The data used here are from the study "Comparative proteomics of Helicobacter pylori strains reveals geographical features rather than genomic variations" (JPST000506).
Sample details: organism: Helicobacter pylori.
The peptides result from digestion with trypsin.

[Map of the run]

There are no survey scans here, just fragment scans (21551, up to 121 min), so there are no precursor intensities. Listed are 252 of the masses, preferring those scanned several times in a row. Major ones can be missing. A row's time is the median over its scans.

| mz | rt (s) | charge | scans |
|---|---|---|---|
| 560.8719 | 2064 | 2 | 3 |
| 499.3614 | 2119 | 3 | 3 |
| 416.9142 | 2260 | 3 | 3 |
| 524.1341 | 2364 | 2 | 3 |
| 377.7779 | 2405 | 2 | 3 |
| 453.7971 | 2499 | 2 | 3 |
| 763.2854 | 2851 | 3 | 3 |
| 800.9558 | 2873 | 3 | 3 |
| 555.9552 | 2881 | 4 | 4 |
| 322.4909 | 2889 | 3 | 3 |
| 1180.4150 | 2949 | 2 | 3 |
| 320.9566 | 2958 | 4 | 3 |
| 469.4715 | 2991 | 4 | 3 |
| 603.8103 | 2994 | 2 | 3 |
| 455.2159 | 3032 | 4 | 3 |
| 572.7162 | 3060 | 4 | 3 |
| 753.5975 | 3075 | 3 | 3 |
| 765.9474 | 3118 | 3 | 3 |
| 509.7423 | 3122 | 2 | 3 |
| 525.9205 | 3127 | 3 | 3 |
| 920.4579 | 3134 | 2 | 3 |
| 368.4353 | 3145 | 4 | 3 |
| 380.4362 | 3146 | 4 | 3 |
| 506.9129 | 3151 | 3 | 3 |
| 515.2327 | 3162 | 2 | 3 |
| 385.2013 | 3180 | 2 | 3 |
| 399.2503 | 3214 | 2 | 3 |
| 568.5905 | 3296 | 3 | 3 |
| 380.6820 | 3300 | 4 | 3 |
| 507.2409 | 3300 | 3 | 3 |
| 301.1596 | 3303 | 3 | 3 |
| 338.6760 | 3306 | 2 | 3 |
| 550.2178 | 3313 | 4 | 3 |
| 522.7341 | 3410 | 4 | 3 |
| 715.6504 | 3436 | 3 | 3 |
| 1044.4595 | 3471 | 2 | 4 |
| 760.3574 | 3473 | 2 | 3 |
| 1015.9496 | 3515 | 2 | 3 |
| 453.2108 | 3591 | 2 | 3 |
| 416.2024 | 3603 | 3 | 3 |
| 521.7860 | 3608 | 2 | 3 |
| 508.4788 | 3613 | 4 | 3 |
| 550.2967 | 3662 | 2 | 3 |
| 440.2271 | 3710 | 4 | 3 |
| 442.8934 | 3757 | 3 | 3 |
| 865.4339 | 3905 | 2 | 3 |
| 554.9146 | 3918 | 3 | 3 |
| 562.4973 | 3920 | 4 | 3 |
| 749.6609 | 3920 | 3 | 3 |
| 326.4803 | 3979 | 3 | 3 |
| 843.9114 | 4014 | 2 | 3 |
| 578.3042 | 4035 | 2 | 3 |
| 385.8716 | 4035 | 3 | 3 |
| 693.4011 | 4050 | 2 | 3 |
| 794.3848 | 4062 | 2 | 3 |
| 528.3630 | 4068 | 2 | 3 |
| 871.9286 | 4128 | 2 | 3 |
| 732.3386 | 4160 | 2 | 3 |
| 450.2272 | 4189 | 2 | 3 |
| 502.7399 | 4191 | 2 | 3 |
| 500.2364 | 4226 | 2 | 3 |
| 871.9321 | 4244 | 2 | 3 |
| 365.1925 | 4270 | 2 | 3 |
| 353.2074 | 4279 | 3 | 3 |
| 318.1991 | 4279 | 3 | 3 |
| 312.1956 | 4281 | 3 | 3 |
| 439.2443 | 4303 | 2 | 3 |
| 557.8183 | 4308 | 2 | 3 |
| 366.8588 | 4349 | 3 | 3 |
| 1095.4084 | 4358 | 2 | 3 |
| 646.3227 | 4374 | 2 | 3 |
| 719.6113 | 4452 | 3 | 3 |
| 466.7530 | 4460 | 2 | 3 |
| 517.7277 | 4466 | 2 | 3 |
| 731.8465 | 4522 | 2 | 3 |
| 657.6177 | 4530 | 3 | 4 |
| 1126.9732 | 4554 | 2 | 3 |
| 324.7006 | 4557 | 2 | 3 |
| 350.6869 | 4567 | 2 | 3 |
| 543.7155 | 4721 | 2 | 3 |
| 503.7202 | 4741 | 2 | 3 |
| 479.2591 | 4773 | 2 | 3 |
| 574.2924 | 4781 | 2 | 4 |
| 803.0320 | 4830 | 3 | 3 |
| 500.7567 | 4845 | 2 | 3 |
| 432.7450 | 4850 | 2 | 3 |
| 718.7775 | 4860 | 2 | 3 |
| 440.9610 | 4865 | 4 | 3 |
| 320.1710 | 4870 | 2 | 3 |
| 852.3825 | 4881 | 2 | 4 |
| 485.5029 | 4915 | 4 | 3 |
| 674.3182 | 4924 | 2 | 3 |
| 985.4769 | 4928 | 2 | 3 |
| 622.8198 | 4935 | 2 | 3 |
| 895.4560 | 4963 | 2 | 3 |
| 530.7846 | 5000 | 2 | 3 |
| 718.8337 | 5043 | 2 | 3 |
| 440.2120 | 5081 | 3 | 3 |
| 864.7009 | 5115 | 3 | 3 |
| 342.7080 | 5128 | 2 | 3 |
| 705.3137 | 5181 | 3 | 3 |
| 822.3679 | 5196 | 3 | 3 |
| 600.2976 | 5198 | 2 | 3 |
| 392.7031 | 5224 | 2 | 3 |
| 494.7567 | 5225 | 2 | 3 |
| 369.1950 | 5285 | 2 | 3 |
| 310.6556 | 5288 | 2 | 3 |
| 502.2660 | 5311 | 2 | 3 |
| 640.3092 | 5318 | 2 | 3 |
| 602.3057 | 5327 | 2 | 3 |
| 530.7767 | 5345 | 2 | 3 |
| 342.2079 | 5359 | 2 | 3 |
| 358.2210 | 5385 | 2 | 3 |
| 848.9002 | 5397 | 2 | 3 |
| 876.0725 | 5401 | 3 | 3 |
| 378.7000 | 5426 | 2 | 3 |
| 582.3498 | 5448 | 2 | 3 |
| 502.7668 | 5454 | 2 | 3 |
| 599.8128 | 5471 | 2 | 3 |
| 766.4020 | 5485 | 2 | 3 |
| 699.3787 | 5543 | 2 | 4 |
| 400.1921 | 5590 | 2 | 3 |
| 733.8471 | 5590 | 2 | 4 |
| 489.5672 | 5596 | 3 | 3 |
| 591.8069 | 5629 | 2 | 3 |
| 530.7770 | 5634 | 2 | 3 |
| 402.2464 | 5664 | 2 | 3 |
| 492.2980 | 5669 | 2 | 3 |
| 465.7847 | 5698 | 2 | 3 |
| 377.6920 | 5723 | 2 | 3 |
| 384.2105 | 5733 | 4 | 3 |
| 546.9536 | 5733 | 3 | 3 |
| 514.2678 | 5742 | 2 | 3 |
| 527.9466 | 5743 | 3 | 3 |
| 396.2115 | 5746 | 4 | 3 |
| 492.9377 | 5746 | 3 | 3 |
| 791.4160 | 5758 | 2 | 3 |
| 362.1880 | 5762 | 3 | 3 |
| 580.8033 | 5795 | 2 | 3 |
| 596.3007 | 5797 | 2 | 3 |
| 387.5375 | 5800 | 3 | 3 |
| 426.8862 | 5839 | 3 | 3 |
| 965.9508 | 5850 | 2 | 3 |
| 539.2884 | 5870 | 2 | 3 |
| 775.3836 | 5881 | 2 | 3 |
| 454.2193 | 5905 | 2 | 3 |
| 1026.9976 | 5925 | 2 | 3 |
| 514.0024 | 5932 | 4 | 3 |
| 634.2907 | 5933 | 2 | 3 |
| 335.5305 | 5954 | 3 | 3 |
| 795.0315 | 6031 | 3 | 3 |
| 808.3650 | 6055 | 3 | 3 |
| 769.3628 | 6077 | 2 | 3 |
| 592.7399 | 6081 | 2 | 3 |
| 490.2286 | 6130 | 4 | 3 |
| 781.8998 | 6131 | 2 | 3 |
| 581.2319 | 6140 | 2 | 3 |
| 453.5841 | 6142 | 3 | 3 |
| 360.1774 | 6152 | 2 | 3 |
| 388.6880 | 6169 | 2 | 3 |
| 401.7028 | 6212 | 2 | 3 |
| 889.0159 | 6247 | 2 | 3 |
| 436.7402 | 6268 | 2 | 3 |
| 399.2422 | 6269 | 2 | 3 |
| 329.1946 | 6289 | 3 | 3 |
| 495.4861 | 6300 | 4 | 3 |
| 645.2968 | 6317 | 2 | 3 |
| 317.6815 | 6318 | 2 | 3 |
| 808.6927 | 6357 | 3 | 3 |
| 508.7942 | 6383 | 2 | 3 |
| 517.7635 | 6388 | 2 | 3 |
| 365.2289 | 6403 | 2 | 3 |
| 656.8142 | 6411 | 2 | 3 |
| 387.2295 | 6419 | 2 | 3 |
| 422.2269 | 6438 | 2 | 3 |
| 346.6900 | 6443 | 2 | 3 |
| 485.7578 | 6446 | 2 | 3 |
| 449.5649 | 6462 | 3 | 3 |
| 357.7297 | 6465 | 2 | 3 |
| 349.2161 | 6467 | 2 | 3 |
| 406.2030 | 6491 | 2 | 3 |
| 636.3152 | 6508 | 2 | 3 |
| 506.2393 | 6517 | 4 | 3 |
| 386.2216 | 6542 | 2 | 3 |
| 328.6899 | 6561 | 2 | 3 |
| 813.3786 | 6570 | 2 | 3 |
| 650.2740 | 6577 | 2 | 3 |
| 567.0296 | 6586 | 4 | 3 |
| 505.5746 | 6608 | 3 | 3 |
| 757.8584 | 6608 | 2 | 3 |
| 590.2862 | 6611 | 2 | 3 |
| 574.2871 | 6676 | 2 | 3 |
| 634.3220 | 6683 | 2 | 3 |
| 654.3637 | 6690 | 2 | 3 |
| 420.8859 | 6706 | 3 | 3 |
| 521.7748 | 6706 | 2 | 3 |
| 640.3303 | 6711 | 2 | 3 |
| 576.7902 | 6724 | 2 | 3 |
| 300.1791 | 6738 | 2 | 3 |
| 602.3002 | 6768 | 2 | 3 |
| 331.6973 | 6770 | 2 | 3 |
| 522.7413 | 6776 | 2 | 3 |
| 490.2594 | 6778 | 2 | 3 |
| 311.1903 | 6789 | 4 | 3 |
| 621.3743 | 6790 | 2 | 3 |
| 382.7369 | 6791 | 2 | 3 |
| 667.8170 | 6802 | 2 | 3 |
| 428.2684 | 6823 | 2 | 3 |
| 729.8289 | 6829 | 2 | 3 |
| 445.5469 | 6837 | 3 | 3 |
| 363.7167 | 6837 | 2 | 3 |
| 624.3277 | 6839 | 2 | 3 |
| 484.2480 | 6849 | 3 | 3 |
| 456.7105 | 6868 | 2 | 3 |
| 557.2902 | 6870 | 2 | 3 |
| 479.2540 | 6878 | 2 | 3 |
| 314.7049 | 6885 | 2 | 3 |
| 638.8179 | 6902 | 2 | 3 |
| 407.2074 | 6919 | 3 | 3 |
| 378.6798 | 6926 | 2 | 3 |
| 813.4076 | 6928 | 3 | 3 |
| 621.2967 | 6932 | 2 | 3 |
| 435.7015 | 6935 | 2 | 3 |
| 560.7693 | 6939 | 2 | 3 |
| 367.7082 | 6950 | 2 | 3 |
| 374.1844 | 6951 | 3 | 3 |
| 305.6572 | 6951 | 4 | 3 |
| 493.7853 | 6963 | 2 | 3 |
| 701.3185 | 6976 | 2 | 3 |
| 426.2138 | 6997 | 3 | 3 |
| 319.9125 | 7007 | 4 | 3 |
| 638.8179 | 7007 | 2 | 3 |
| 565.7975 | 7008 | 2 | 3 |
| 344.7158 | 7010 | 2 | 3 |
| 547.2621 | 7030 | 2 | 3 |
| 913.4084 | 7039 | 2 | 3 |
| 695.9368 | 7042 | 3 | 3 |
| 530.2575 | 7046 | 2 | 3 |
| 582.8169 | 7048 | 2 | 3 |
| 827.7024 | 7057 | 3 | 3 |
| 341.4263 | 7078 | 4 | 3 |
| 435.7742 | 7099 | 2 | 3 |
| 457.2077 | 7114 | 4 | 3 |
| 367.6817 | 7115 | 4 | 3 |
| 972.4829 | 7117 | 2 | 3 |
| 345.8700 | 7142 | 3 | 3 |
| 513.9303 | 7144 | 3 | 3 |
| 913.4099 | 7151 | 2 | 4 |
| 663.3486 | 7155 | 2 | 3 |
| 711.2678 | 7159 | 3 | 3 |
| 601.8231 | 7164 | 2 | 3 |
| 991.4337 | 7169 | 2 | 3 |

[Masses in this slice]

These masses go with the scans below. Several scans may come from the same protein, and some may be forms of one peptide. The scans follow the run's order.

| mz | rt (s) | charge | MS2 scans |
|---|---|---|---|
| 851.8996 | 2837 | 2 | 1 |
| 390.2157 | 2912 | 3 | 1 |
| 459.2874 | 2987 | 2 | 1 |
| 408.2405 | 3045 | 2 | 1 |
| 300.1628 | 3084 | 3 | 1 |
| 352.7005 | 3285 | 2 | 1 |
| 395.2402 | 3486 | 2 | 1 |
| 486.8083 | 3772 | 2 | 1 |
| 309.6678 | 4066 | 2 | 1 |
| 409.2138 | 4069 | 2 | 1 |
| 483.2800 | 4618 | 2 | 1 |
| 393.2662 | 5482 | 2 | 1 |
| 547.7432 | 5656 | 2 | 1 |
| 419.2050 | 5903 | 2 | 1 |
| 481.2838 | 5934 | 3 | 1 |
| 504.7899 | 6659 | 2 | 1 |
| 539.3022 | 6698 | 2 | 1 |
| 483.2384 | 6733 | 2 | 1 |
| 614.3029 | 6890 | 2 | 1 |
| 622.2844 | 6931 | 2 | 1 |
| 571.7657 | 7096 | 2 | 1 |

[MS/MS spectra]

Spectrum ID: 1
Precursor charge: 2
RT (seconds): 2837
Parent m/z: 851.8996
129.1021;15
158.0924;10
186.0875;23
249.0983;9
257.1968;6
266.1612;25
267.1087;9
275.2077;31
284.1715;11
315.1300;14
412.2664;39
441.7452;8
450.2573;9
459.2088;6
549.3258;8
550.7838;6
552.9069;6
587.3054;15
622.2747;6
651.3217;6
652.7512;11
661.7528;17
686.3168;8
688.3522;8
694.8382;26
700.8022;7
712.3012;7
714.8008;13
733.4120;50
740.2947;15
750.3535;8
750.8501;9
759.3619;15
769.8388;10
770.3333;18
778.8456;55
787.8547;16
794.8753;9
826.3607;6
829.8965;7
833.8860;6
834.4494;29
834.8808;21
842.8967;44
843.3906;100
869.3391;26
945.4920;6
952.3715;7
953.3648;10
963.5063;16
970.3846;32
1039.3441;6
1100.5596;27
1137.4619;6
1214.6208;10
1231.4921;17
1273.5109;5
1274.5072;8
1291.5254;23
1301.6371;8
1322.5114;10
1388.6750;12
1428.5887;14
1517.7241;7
Fragment matches: {"129.1021": "y_1-H2O", "158.0924": "a_2", "186.0875": "b_2", "249.0983": "int HE-H2O", "257.1968": "y_2-H2O", "266.1612": "int HK", "267.1087": "int HE", "275.2077": "y_2", "315.1300": "b_3", "412.2664": "y_3", "459.2088": "int PSHH", "549.3258": "y_4", "550.7838": "y_9++", "587.3054": "int PSHHK", "651.3217": "y_11++", "694.8382": "y_12++", "712.3012": "a_7", "714.8008": "b_13++", "733.4120": "y_6", "740.2947": "b_7", "750.3535": "y_13-H2O++", "750.8501": "y_13-NH3++", "759.3619": "y_13++", "769.8388": "b_14-H2O++", "770.3333": "b_14-NH3++", "778.8456": "b_14++", "794.8753": "y_14++", "842.8967": "p-H2O++", "843.3906": "p-NH3++", "869.3391": "b_8", "945.4920": "y_8-H2O", "952.3715": "b_9-H2O", "953.3648": "b_9-NH3", "963.5063": "y_8", "970.3846": "b_9", "1100.5596": "y_9", "1273.5109": "b_12-H2O", "1274.5072": "b_12-NH3", "1291.5254": "b_12", "1301.6371": "y_11", "1388.6750": "y_12", "1428.5887": "b_13"}
Ranked matches:
1. NAESSNHETPSHHKK, probability 99%

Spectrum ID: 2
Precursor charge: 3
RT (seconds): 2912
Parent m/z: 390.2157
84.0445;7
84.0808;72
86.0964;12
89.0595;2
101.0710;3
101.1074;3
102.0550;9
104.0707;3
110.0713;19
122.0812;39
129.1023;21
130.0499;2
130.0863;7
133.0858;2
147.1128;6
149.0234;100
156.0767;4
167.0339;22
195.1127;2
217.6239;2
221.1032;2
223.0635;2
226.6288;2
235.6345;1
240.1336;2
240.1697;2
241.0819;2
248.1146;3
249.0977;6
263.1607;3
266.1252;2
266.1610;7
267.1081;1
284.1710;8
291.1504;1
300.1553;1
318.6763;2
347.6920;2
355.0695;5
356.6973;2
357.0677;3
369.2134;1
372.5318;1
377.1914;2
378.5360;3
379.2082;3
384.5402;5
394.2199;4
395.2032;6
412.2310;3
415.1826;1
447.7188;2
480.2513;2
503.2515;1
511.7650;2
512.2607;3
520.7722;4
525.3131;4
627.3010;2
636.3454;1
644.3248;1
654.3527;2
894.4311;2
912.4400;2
Fragment matches: {"84.0445": "immonium E-H2O", "84.0808": "immonium K-NH3", "86.0964": "immonium L/I", "101.0710": "immonium Q", "101.1074": "a_1", "102.0550": "immonium E", "110.0713": "immonium H", "129.1023": "b_2++", "130.0863": "y_1-NH3", "147.1128": "y_1", "240.1697": "b_2-NH3", "263.1607": "y_4++", "266.1610": "y_2-H2O", "284.1710": "y_2", "318.6763": "y_5-H2O++", "369.2134": "b_3-NH3", "379.2082": "b_6++", "384.5402": "p-NH3+++", "394.2199": "y_3-H2O", "395.2032": "y_3-NH3", "412.2310": "y_3", "447.7188": "y_7-H2O++", "503.2515": "b_8-NH3++", "511.7650": "b_8++", "512.2607": "y_8-NH3++", "520.7722": "y_8++", "525.3131": "y_4", "627.3010": "b_5-NH3", "636.3454": "y_5-H2O", "644.3248": "b_5", "654.3527": "y_5", "894.4311": "y_7-H2O", "912.4400": "y_7"}
Ranked matches:
1. KKEEELQHK, probability 99%

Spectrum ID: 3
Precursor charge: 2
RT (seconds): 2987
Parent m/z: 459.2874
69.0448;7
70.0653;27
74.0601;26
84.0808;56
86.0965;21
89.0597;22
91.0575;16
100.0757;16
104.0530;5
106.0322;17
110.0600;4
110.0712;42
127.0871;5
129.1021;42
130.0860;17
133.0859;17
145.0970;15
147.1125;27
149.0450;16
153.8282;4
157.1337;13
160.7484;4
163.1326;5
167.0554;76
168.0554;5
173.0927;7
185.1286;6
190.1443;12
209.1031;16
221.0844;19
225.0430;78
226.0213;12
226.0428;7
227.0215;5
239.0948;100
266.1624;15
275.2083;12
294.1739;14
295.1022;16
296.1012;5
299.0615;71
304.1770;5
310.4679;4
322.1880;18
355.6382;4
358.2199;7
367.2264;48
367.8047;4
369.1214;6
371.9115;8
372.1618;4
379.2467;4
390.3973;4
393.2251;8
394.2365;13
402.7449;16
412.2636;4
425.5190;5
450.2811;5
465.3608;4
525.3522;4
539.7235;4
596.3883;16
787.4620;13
Fragment matches: {"84.0808": "immonium K-NH3", "86.0965": "immonium L/I", "110.0712": "immonium H", "129.1021": "y_1-H2O", "130.0860": "y_1-NH3", "147.1125": "y_1", "157.1337": "a_2", "185.1286": "b_2", "275.2083": "y_2", "304.1770": "b_3-H2O", "322.1880": "b_3", "367.2264": "y_6++", "379.2467": "int LHK", "393.2251": "b_4", "394.2365": "y_7-NH3++", "402.7449": "y_7++", "412.2636": "y_3", "450.2811": "p-H2O++", "525.3522": "y_4", "596.3883": "y_5", "787.4620": "y_7-NH3"}
Ranked matches:
1. LAHALHKK, probability 98%

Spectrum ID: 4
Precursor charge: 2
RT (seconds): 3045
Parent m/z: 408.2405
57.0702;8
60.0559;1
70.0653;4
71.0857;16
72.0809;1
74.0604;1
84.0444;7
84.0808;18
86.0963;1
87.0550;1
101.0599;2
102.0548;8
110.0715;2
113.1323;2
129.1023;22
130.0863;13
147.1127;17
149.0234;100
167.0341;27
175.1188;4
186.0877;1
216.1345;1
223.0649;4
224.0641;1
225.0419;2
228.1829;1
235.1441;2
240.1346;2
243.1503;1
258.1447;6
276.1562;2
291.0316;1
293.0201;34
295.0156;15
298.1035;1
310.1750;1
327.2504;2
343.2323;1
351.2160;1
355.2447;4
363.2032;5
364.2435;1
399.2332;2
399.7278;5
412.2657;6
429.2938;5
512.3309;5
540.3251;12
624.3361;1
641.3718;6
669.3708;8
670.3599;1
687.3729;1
Fragment matches: {"72.0809": "immonium V", "84.0444": "immonium E-H2O", "84.0808": "immonium K-NH3", "102.0548": "immonium E", "129.1023": "y_1-H2O", "130.0863": "y_1-NH3", "147.1127": "y_1", "228.1829": "a_2", "258.1447": "y_2-H2O", "276.1562": "y_2", "327.2504": "a_3", "355.2447": "b_3", "399.2332": "p-H2O++", "399.7278": "p-NH3++", "412.2657": "b_4", "512.3309": "a_5", "540.3251": "b_5", "641.3718": "a_6", "669.3708": "b_6"}
Ranked matches:
1. RVVGQEK, probability 85%
2. other, probability 15%

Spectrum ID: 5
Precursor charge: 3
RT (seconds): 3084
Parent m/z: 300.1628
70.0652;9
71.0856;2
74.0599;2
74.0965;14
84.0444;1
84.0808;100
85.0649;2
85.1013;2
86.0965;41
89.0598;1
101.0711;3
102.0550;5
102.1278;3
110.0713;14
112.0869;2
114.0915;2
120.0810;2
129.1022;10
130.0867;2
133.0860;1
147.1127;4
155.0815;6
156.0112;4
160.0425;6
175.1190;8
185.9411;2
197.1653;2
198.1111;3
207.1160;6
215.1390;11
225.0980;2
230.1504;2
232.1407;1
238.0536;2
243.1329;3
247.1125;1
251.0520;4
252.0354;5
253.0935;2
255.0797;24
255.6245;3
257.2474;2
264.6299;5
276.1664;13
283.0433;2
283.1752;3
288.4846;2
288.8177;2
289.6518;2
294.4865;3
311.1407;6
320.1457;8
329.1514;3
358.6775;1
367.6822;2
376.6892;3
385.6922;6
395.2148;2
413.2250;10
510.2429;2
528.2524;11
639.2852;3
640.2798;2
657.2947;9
Fragment matches: {"74.0599": "immonium T", "84.0444": "immonium E-H2O", "84.0808": "immonium K-NH3", "86.0965": "immonium L/I", "102.0550": "immonium E", "110.0713": "immonium H", "112.0869": "immonium R-NH3", "175.1190": "y_1", "198.1111": "y_3-H2O++", "207.1160": "y_3++", "255.6245": "y_4-H2O++", "264.6299": "y_4++", "276.1664": "y_2", "294.4865": "p-NH3+++", "320.1457": "y_5-H2O++", "329.1514": "y_5++", "376.6892": "y_6-H2O++", "385.6922": "y_6++", "395.2148": "y_3-H2O", "413.2250": "y_3", "510.2429": "y_4-H2O", "528.2524": "y_4", "639.2852": "y_5-H2O", "657.2947": "y_5"}
Ranked matches:
1. KLEDHTR, probability 99%

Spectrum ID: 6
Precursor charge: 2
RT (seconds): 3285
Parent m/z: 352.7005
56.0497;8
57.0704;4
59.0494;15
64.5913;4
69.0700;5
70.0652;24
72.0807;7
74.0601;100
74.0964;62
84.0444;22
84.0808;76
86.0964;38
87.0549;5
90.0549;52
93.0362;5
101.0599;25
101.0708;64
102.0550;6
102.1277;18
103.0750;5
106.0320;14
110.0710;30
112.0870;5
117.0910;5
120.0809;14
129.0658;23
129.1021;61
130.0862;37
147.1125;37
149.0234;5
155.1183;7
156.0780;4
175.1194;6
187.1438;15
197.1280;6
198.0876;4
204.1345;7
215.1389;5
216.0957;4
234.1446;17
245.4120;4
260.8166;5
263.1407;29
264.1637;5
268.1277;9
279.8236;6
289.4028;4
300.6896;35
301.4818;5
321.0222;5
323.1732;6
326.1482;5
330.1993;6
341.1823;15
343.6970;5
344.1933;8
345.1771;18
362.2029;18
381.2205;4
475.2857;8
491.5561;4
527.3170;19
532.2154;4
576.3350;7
Fragment matches: {"74.0601": "immonium T", "84.0444": "immonium Q-NH3", "84.0808": "immonium K-NH3", "86.0964": "immonium L/I", "101.0708": "a_2", "129.0658": "b_2", "129.1021": "y_1-H2O", "130.0862": "y_1-NH3", "147.1125": "y_1", "234.1446": "y_2", "343.6970": "p-H2O++", "344.1933": "y_3-H2O", "345.1771": "y_3-NH3", "362.2029": "y_3", "475.2857": "y_4", "576.3350": "y_5"}
Ranked matches:
1. GATIQSK, probability 85%
2. other, probability 15%

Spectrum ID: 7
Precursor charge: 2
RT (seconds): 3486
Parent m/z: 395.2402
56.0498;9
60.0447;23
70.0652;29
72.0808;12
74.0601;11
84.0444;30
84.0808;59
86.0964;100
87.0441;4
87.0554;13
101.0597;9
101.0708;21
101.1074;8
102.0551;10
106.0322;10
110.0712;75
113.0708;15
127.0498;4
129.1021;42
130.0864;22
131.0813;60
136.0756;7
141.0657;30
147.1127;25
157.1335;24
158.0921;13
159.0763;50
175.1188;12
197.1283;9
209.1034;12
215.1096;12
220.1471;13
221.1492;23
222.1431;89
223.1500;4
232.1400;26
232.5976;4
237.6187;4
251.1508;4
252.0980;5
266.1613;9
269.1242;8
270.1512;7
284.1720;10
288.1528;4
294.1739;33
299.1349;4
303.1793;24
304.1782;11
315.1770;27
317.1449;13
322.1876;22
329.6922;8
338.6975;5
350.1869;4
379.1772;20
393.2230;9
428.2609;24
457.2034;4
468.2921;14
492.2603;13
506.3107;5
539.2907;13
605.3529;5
Relative to scan 3, the neutral mass is about 128.09 Da lighter. Shared peaks include scan 3's b_3, b_4 and y_1. Shifted by that mass, divided by the ion's charge: scan 3's y_3 to 284.1720 (y_2 here), y_5 to 468.2921 (y_4 here), y_6++ to 303.1793 (y_5++ here), y_7++ to 338.6975 (y_6++ here).
Fragment matches: {"84.0808": "immonium K-NH3", "86.0964": "immonium L/I", "101.1074": "immonium K", "110.0712": "immonium H", "129.1021": "y_1-H2O", "130.0864": "y_1-NH3", "147.1127": "y_1", "157.1335": "a_2", "266.1613": "y_2-H2O", "284.1720": "y_2", "303.1793": "y_5++", "304.1782": "b_3-H2O", "322.1876": "b_3", "338.6975": "y_6++", "393.2230": "b_4", "468.2921": "y_4", "506.3107": "b_5", "605.3529": "y_5"}
Ranked matches:
1. LAHALHK, probability 90%

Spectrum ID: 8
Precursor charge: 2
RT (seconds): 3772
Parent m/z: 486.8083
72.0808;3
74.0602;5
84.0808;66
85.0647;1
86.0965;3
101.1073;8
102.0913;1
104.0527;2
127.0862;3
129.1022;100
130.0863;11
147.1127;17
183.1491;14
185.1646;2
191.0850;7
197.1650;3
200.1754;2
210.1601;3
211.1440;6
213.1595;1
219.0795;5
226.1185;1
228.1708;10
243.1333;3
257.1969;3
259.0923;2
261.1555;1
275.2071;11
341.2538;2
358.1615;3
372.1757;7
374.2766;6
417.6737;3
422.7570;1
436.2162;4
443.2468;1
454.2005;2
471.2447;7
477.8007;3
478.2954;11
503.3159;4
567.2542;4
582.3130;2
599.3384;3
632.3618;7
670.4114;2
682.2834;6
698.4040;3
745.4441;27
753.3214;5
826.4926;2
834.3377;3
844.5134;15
Fragment matches: {"72.0808": "immonium V", "84.0808": "immonium K-NH3", "86.0965": "immonium L/I", "101.1073": "a_1", "129.1022": "y_1-H2O", "130.0863": "y_1-NH3", "147.1127": "y_1", "200.1754": "a_2", "210.1601": "b_2-H2O", "211.1440": "b_2-NH3", "228.1708": "b_2", "257.1969": "y_2-H2O", "275.2071": "y_2", "341.2538": "b_3", "358.1615": "int EEV", "372.1757": "int IEE", "374.2766": "y_3", "422.7570": "y_7++", "471.2447": "int VIEE", "477.8007": "p-H2O++", "478.2954": "p-NH3++", "503.3159": "y_4", "582.3130": "b_5-NH3", "599.3384": "b_5", "632.3618": "y_5", "670.4114": "a_6", "698.4040": "b_6", "745.4441": "y_6", "826.4926": "b_7", "844.5134": "y_7"}
Ranked matches:
1. KVIEEVKK, probability 99%

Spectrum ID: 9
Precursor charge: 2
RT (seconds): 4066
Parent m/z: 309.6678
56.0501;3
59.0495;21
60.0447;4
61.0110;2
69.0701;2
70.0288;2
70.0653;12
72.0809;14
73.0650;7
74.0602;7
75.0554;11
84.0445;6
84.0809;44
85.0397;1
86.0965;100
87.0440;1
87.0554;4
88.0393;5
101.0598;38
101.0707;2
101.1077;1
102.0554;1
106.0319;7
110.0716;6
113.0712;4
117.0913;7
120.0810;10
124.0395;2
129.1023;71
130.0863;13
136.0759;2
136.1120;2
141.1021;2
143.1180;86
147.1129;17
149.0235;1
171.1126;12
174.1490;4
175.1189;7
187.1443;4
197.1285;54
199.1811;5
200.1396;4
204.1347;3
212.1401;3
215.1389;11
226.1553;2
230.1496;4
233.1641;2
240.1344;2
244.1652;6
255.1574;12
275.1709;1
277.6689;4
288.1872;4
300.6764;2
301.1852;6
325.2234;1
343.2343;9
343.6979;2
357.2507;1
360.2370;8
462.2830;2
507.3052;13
Fragment matches: none made
Ranked matches: not identified

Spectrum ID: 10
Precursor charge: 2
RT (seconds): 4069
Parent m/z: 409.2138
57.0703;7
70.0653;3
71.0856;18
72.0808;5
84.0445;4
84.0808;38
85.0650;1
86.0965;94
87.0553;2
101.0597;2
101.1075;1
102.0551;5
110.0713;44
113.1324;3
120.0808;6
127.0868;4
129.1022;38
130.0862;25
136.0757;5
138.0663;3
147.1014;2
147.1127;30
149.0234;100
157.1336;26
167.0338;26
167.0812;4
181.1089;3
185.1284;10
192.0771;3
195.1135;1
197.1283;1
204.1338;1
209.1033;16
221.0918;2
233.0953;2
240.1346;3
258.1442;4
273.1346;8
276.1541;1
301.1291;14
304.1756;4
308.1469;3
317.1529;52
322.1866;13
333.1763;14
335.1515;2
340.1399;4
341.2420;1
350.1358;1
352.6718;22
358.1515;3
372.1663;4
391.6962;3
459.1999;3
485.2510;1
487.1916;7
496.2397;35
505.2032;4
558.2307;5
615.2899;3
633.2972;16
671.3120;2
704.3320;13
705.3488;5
Fragment matches: {"84.0445": "immonium E-H2O", "84.0808": "immonium K-NH3", "86.0965": "immonium L/I", "101.1075": "immonium K", "102.0551": "immonium E", "110.0713": "immonium H", "129.1022": "y_1-H2O", "130.0862": "y_1-NH3", "136.0757": "immonium Y", "147.1127": "y_1", "157.1336": "a_2", "181.1089": "int AH-CO", "185.1284": "b_2", "209.1033": "int AH", "221.0918": "int YG", "258.1442": "y_2-H2O", "273.1346": "int HY-CO", "276.1541": "y_2", "301.1291": "int HY", "304.1756": "b_3-H2O", "308.1469": "y_5-H2O++", "317.1529": "y_5++", "322.1866": "b_3", "333.1763": "y_3", "350.1358": "int YGE", "352.6718": "y_6++", "358.1515": "int HYG", "372.1663": "int AHY", "485.2510": "b_4", "487.1916": "int HYGE", "496.2397": "y_4", "615.2899": "y_5-H2O", "633.2972": "y_5", "671.3120": "b_6", "704.3320": "y_6"}
Ranked matches:
1. LAHYGEK, probability 99%

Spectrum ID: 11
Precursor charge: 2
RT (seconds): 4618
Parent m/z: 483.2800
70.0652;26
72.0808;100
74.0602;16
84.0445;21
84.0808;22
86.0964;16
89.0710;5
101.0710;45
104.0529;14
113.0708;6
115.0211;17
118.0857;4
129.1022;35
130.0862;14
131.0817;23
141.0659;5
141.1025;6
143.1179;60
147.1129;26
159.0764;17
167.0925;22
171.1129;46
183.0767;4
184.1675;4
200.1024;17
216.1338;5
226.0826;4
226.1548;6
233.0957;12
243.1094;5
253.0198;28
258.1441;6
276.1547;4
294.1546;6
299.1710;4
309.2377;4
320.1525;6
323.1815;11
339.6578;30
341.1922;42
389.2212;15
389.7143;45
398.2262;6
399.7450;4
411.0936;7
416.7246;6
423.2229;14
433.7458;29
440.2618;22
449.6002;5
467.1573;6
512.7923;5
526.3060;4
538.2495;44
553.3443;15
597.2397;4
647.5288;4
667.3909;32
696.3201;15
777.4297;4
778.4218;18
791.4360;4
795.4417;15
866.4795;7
Fragment matches: {"72.0808": "immonium V", "84.0445": "immonium Q-NH3", "84.0808": "immonium K-NH3", "86.0964": "immonium L/I", "101.0710": "immonium Q", "129.1022": "y_1-H2O", "130.0862": "y_1-NH3", "143.1179": "a_2", "147.1129": "y_1", "171.1129": "b_2", "200.1024": "int AQ", "243.1094": "int QN", "294.1546": "int VH(+57.02)", "299.1710": "b_3", "323.1815": "y_2-H2O", "341.1922": "y_2", "389.7143": "y_6-NH3++", "398.2262": "y_6++", "433.7458": "y_7++", "440.2618": "y_3", "553.3443": "y_4", "667.3909": "y_5", "778.4218": "y_6-NH3", "795.4417": "y_6", "866.4795": "y_7"}
Ranked matches:
1. VAQNIVH(+57.02)K, probability 90%

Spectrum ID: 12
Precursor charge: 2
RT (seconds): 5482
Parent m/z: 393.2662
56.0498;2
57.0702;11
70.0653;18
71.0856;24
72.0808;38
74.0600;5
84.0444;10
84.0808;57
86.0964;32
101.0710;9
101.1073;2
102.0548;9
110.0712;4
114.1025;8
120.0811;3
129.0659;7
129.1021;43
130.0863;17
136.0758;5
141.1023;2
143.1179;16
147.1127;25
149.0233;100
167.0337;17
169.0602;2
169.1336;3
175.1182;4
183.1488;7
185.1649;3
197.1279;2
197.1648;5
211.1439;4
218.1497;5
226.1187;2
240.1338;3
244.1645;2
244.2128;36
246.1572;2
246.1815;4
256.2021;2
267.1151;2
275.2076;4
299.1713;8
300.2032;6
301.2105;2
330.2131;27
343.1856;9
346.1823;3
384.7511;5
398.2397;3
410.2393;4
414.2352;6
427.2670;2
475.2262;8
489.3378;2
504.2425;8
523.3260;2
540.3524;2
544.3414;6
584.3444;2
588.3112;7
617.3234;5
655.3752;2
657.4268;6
Fragment matches: {"72.0808": "immonium V", "84.0808": "immonium K-NH3", "86.0964": "immonium L/I", "101.1073": "a_1", "129.1021": "y_1-H2O", "130.0863": "y_1-NH3", "147.1127": "y_1", "246.1815": "y_2", "299.1713": "int INA", "384.7511": "p-NH3++", "398.2397": "int NALV", "410.2393": "b_4-NH3", "427.2670": "b_4", "523.3260": "b_5-NH3", "540.3524": "b_5", "544.3414": "y_5", "657.4268": "y_6"}
Ranked matches:
1. KINALVK, probability 80%
2. other, probability 20%

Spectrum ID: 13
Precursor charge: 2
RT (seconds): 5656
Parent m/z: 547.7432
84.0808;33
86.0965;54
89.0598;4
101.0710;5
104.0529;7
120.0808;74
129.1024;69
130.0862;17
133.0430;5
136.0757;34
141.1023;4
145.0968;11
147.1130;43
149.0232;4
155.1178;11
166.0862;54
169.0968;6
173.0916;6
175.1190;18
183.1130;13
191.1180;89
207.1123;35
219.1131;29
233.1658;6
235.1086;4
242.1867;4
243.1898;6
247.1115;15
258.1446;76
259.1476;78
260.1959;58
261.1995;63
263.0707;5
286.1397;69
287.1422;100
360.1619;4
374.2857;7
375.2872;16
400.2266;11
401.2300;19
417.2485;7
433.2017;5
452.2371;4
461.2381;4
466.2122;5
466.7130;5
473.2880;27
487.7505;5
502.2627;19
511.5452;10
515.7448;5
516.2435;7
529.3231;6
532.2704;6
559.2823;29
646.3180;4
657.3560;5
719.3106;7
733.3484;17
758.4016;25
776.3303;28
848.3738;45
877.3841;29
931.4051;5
Fragment matches: {"86.0965": "immonium L/I", "104.0529": "immonium M", "175.1190": "y_1", "183.1130": "b_2-CH4SO", "219.1131": "a_2", "247.1115": "b_2", "417.2485": "y_3", "515.7448": "p-CH4SO++", "516.2435": "p-CH4SO++ iso1", "532.2704": "y_4", "646.3180": "y_5", "733.3484": "y_6", "848.3738": "y_7"}
Ranked matches:
1. VM(+15.99)DSNDLER, probability 90%

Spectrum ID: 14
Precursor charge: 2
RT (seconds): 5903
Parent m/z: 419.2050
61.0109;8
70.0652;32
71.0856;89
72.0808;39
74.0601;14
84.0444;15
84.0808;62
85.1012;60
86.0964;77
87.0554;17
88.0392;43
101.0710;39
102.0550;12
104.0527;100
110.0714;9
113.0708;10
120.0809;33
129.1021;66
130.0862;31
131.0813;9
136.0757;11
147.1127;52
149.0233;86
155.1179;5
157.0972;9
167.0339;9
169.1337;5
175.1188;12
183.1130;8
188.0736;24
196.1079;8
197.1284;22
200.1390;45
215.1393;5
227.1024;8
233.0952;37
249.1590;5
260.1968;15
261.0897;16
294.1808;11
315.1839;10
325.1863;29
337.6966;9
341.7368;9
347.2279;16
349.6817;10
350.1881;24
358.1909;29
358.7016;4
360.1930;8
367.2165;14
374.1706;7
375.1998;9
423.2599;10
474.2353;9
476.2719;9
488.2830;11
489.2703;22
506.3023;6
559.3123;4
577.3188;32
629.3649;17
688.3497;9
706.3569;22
Fragment matches: {"74.0601": "immonium T", "84.0444": "immonium E-H2O", "84.0808": "immonium K-NH3", "86.0964": "immonium L/I", "102.0550": "immonium E", "104.0527": "immonium M", "129.1021": "y_1-H2O", "130.0862": "y_1-NH3", "147.1127": "y_1", "233.0952": "a_2", "260.1968": "y_2", "261.0897": "b_2", "347.2279": "y_3", "476.2719": "y_4", "559.3123": "y_5-H2O", "577.3188": "y_5", "688.3497": "y_6-H2O", "706.3569": "y_6"}
Ranked matches:
1. METESLK, probability 98%

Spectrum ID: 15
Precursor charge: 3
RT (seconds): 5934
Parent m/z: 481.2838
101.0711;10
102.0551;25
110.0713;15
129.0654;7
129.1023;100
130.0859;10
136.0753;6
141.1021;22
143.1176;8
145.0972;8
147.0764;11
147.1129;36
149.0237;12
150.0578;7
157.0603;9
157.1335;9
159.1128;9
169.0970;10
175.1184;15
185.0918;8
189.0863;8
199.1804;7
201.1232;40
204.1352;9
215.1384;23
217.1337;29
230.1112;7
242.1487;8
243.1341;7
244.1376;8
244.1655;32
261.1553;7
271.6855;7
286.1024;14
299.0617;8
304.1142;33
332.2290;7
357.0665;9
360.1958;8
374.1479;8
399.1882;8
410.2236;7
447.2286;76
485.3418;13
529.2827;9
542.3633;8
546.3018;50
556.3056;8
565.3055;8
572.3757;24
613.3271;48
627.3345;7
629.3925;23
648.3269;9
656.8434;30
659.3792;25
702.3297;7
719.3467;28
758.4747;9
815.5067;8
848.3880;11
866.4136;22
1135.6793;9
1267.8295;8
Fragment matches: {"101.0711": "immonium Q", "102.0551": "immonium E", "129.1023": "y_1-H2O", "130.0859": "y_1-NH3", "147.1129": "y_1", "485.3418": "y_4", "556.3056": "b_5", "572.3757": "y_5", "758.4747": "y_7"}
Ranked matches:
1. K(+57.02)AVEAQSVSPLKK, probability 15%
2. KAVEAQSVSPLK(+57.02)K, probability 10%
3. (+57.02)-KAVEAQSVSPLKK, probability 5%
4. KAVE(+57.02)AQSVSPLKK, probability 5%
5. other, probability 65%
The peaks do not settle the modification site.

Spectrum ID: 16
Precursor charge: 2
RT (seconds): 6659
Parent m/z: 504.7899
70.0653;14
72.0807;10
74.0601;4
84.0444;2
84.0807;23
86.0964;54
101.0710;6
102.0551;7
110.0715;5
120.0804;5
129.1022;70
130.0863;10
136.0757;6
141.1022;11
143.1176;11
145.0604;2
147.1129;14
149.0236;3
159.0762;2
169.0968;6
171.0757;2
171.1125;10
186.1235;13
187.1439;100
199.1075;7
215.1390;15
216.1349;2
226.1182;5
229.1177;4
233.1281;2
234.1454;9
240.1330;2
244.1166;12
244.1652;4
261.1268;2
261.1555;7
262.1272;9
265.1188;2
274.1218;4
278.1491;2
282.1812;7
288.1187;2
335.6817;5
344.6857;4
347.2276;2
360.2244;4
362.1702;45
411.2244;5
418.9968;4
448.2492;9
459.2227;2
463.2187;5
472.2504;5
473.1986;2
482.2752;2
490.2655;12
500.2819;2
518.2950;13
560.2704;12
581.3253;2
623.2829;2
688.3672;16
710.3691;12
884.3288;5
Fragment matches: {"84.0444": "immonium E-H2O", "84.0807": "immonium K-NH3", "86.0964": "immonium L/I", "102.0551": "immonium E", "129.1022": "y_1-H2O", "130.0863": "y_1-NH3", "136.0757": "immonium Y", "143.1176": "a_1", "147.1129": "y_1", "171.1125": "b_1", "216.1349": "y_2-H2O", "234.1454": "y_2", "282.1812": "b_2-NH3", "347.2276": "y_3", "411.2244": "b_3-NH3", "581.3253": "y_5", "710.3691": "y_6"}
Ranked matches:
1. (+57.02)-LKEAYLSK, probability 65%
2. LK(+57.02)EAYLSK, probability 10%
3. other, probability 25%
The peaks do not settle the modification site.

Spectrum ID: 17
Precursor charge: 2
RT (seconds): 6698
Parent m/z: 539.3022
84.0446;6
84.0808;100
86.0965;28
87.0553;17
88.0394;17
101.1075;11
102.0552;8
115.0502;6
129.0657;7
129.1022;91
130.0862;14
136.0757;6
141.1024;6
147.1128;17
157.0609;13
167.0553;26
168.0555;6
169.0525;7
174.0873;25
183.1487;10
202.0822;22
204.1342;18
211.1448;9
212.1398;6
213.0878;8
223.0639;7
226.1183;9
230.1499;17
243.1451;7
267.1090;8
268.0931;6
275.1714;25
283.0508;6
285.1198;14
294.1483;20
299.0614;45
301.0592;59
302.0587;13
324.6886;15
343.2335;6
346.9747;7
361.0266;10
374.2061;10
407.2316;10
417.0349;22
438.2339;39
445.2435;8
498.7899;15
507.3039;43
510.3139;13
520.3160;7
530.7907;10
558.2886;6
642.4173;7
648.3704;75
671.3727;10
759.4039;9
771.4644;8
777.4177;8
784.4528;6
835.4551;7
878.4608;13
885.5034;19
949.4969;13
Fragment matches: {"84.0446": "immonium E-H2O", "84.0808": "immonium K-NH3", "86.0965": "immonium L/I", "87.0553": "immonium N", "101.1075": "a_1", "102.0552": "immonium E", "129.1022": "y_1-H2O", "130.0862": "y_1-NH3", "147.1128": "y_1", "226.1183": "b_2-NH3", "230.1499": "y_2-CH4SO", "243.1451": "b_2", "294.1483": "y_2", "343.2335": "y_3-CH4SO", "407.2316": "y_3", "507.3039": "p-CH4SO++", "520.3160": "y_4", "530.7907": "p-NH3++", "558.2886": "b_5", "642.4173": "y_6-CH4SO", "671.3727": "b_6", "771.4644": "y_7-CH4SO", "784.4528": "b_7", "835.4551": "y_7", "885.5034": "y_8-CH4SO", "949.4969": "y_8"}
Ranked matches:
1. KNESVLLM(+15.99)K, probability 99%

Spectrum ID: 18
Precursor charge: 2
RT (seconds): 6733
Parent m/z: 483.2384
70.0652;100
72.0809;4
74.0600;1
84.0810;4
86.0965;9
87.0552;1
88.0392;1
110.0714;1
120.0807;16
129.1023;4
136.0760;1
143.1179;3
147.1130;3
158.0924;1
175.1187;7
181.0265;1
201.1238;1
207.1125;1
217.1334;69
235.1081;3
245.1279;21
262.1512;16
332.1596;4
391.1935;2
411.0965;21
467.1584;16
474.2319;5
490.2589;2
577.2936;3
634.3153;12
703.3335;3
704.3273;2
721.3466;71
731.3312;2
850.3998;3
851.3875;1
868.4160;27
Fragment matches: {"70.0652": "immonium P", "72.0809": "immonium V", "120.0807": "immonium F", "158.0924": "y_1-NH3", "175.1187": "y_1", "207.1125": "int FS-CO", "217.1334": "a_2", "235.1081": "int FS", "245.1279": "b_2", "262.1512": "y_2", "332.1596": "b_3", "391.1935": "y_3", "474.2319": "p-H2O++", "490.2589": "y_4", "577.2936": "y_5", "634.3153": "y_6", "703.3335": "y_7-H2O", "704.3273": "b_7", "721.3466": "y_7", "850.3998": "y_8-H2O", "851.3875": "y_8-NH3", "868.4160": "y_8"}
Ranked matches:
1. PFSGSVESR, probability 99%

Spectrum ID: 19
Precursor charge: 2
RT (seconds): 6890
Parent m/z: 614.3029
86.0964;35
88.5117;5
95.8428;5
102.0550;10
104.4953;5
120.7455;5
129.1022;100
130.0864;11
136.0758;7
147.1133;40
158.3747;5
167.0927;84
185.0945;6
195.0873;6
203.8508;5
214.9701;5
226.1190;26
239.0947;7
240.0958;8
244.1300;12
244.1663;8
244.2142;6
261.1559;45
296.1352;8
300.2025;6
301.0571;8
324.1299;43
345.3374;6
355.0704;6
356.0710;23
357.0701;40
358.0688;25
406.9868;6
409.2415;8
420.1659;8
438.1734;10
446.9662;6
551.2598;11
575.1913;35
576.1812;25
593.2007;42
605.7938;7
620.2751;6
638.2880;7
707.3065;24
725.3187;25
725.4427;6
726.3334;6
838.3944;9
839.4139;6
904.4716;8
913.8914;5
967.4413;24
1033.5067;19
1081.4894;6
Fragment matches: {"86.0964": "immonium L/I", "102.0550": "immonium E", "129.1022": "y_1-H2O", "130.0864": "y_1-NH3", "147.1133": "y_1", "167.0927": "a_1", "244.1300": "y_2-NH3", "261.1559": "y_2", "296.1352": "a_2", "324.1299": "b_2", "420.1659": "b_3-H2O", "438.1734": "b_3", "551.2598": "b_4", "605.7938": "p-NH3++", "620.2751": "b_5-H2O", "638.2880": "b_5", "707.3065": "b_6-H2O", "725.3187": "b_6", "838.3944": "b_7", "904.4716": "y_8", "967.4413": "b_8", "1033.5067": "y_9", "1081.4894": "b_9"}
Ranked matches:
1. H(+57.02)ENISSLENK, probability 75%
2. (+57.02)-HENISSLENK, probability 15%
The peaks do not settle the modification site.

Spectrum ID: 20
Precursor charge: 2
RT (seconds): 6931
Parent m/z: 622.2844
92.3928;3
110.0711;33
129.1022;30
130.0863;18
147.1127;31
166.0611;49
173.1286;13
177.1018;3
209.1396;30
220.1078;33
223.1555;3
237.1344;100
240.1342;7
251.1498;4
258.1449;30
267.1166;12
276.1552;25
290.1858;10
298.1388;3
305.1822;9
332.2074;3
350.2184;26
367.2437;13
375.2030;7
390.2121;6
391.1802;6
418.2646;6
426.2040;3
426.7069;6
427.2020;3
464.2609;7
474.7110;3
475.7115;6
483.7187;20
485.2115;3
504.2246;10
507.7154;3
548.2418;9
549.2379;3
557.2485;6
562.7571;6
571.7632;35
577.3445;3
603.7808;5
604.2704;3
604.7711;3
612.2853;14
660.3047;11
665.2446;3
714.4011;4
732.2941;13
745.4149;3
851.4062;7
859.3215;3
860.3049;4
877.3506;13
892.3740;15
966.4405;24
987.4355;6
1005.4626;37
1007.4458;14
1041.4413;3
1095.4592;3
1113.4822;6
Fragment matches: none made
Ranked matches: none found

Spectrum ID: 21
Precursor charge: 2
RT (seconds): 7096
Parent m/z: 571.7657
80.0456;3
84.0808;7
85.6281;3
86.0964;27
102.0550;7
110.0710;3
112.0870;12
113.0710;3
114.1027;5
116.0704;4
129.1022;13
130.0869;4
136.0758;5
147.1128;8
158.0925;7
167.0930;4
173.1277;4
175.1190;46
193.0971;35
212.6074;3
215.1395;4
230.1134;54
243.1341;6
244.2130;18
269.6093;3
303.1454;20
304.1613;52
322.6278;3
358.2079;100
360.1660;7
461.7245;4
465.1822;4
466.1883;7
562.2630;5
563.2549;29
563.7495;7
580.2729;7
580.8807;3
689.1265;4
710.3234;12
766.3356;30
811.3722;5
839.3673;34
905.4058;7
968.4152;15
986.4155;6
Fragment matches: {"102.0550": "immonium E", "112.0870": "immonium R-NH3", "136.0758": "immonium Y", "158.0925": "y_1-NH3", "175.1190": "y_1", "193.0971": "a_1", "304.1613": "y_2", "360.1660": "b_2-NH3", "461.7245": "y_7++", "562.2630": "y_4-H2O", "563.2549": "b_4", "580.2729": "y_4", "710.3234": "b_5", "766.3356": "y_6", "811.3722": "a_6", "839.3673": "b_6", "905.4058": "y_7-NH3", "968.4152": "b_7"}
Ranked matches:
1. (+57.02)-YRGEFEER, probability 85%
2. other, probability 15%

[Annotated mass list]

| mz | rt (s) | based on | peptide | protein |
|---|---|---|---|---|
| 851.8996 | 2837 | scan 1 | NAESSNHETPSHHKK | a variant or close relative of rnj |
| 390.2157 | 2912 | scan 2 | KKEEELQHK | a variant or close relative of clpB |
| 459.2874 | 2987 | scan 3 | LAHALHKK | cysE |
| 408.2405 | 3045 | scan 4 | RVVGQEK | clpB |
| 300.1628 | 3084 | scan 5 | KLEDHTR | rnj |
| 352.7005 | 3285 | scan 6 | GATIQSK | a variant or close relative of clpB |
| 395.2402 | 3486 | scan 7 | LAHALHK | cysE |
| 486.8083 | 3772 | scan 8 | KVIEEVKK | clpB |
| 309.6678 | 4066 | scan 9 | unknown | - |
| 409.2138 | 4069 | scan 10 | LAHYGEK | rnj |
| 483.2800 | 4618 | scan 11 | VAQNIVH(+57.02)K | hps |
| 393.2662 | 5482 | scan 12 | KINALVK (uncertain) | fliF, if the peptide is right |
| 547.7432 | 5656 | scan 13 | VM(+15.99)DSNDLER | bipA |
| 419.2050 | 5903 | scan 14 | METESLK | a variant or close relative of clpB |
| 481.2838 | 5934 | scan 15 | K(+57.02)AVEAQSVSPLKK (only a guess) | a variant or close relative of Outer membrane protein (A0AAX0RKH7), if the peptide is right |
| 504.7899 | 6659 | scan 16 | (+57.02)-LKEAYLSK (uncertain) | hps, if the peptide is right |
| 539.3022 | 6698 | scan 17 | KNESVLLM(+15.99)K | bipA |
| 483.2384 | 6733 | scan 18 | PFSGSVESR | bipA |
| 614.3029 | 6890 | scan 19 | H(+57.02)ENISSLENK (site uncertain) | Outer membrane protein (A0AAX0RKH7) |
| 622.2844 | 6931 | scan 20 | unknown | - |
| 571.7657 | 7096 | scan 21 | (+57.02)-YRGEFEER | clpB |

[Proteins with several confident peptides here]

- Scans 1, 5 and 10: 3 peptides of Ribonuclease J (rnj, P56185) or of its close relatives.
- Scans 2, 4, 6, 8, 14 and 21: 6 peptides of Chaperone protein ClpB (clpB, P71404) or of its close relatives.
- Scans 3 and 7: 2 peptides of Serine acetyltransferase (cysE, A0A0M0MV42). These scans cover residues 39-46 of its 171 residues.
- Scans 13, 17 and 18: 3 peptides of Large ribosomal subunit assembly factor BipA (bipA, O25225). These scans cover residues 41-49, 232-240 and 472-480 of its 599 residues.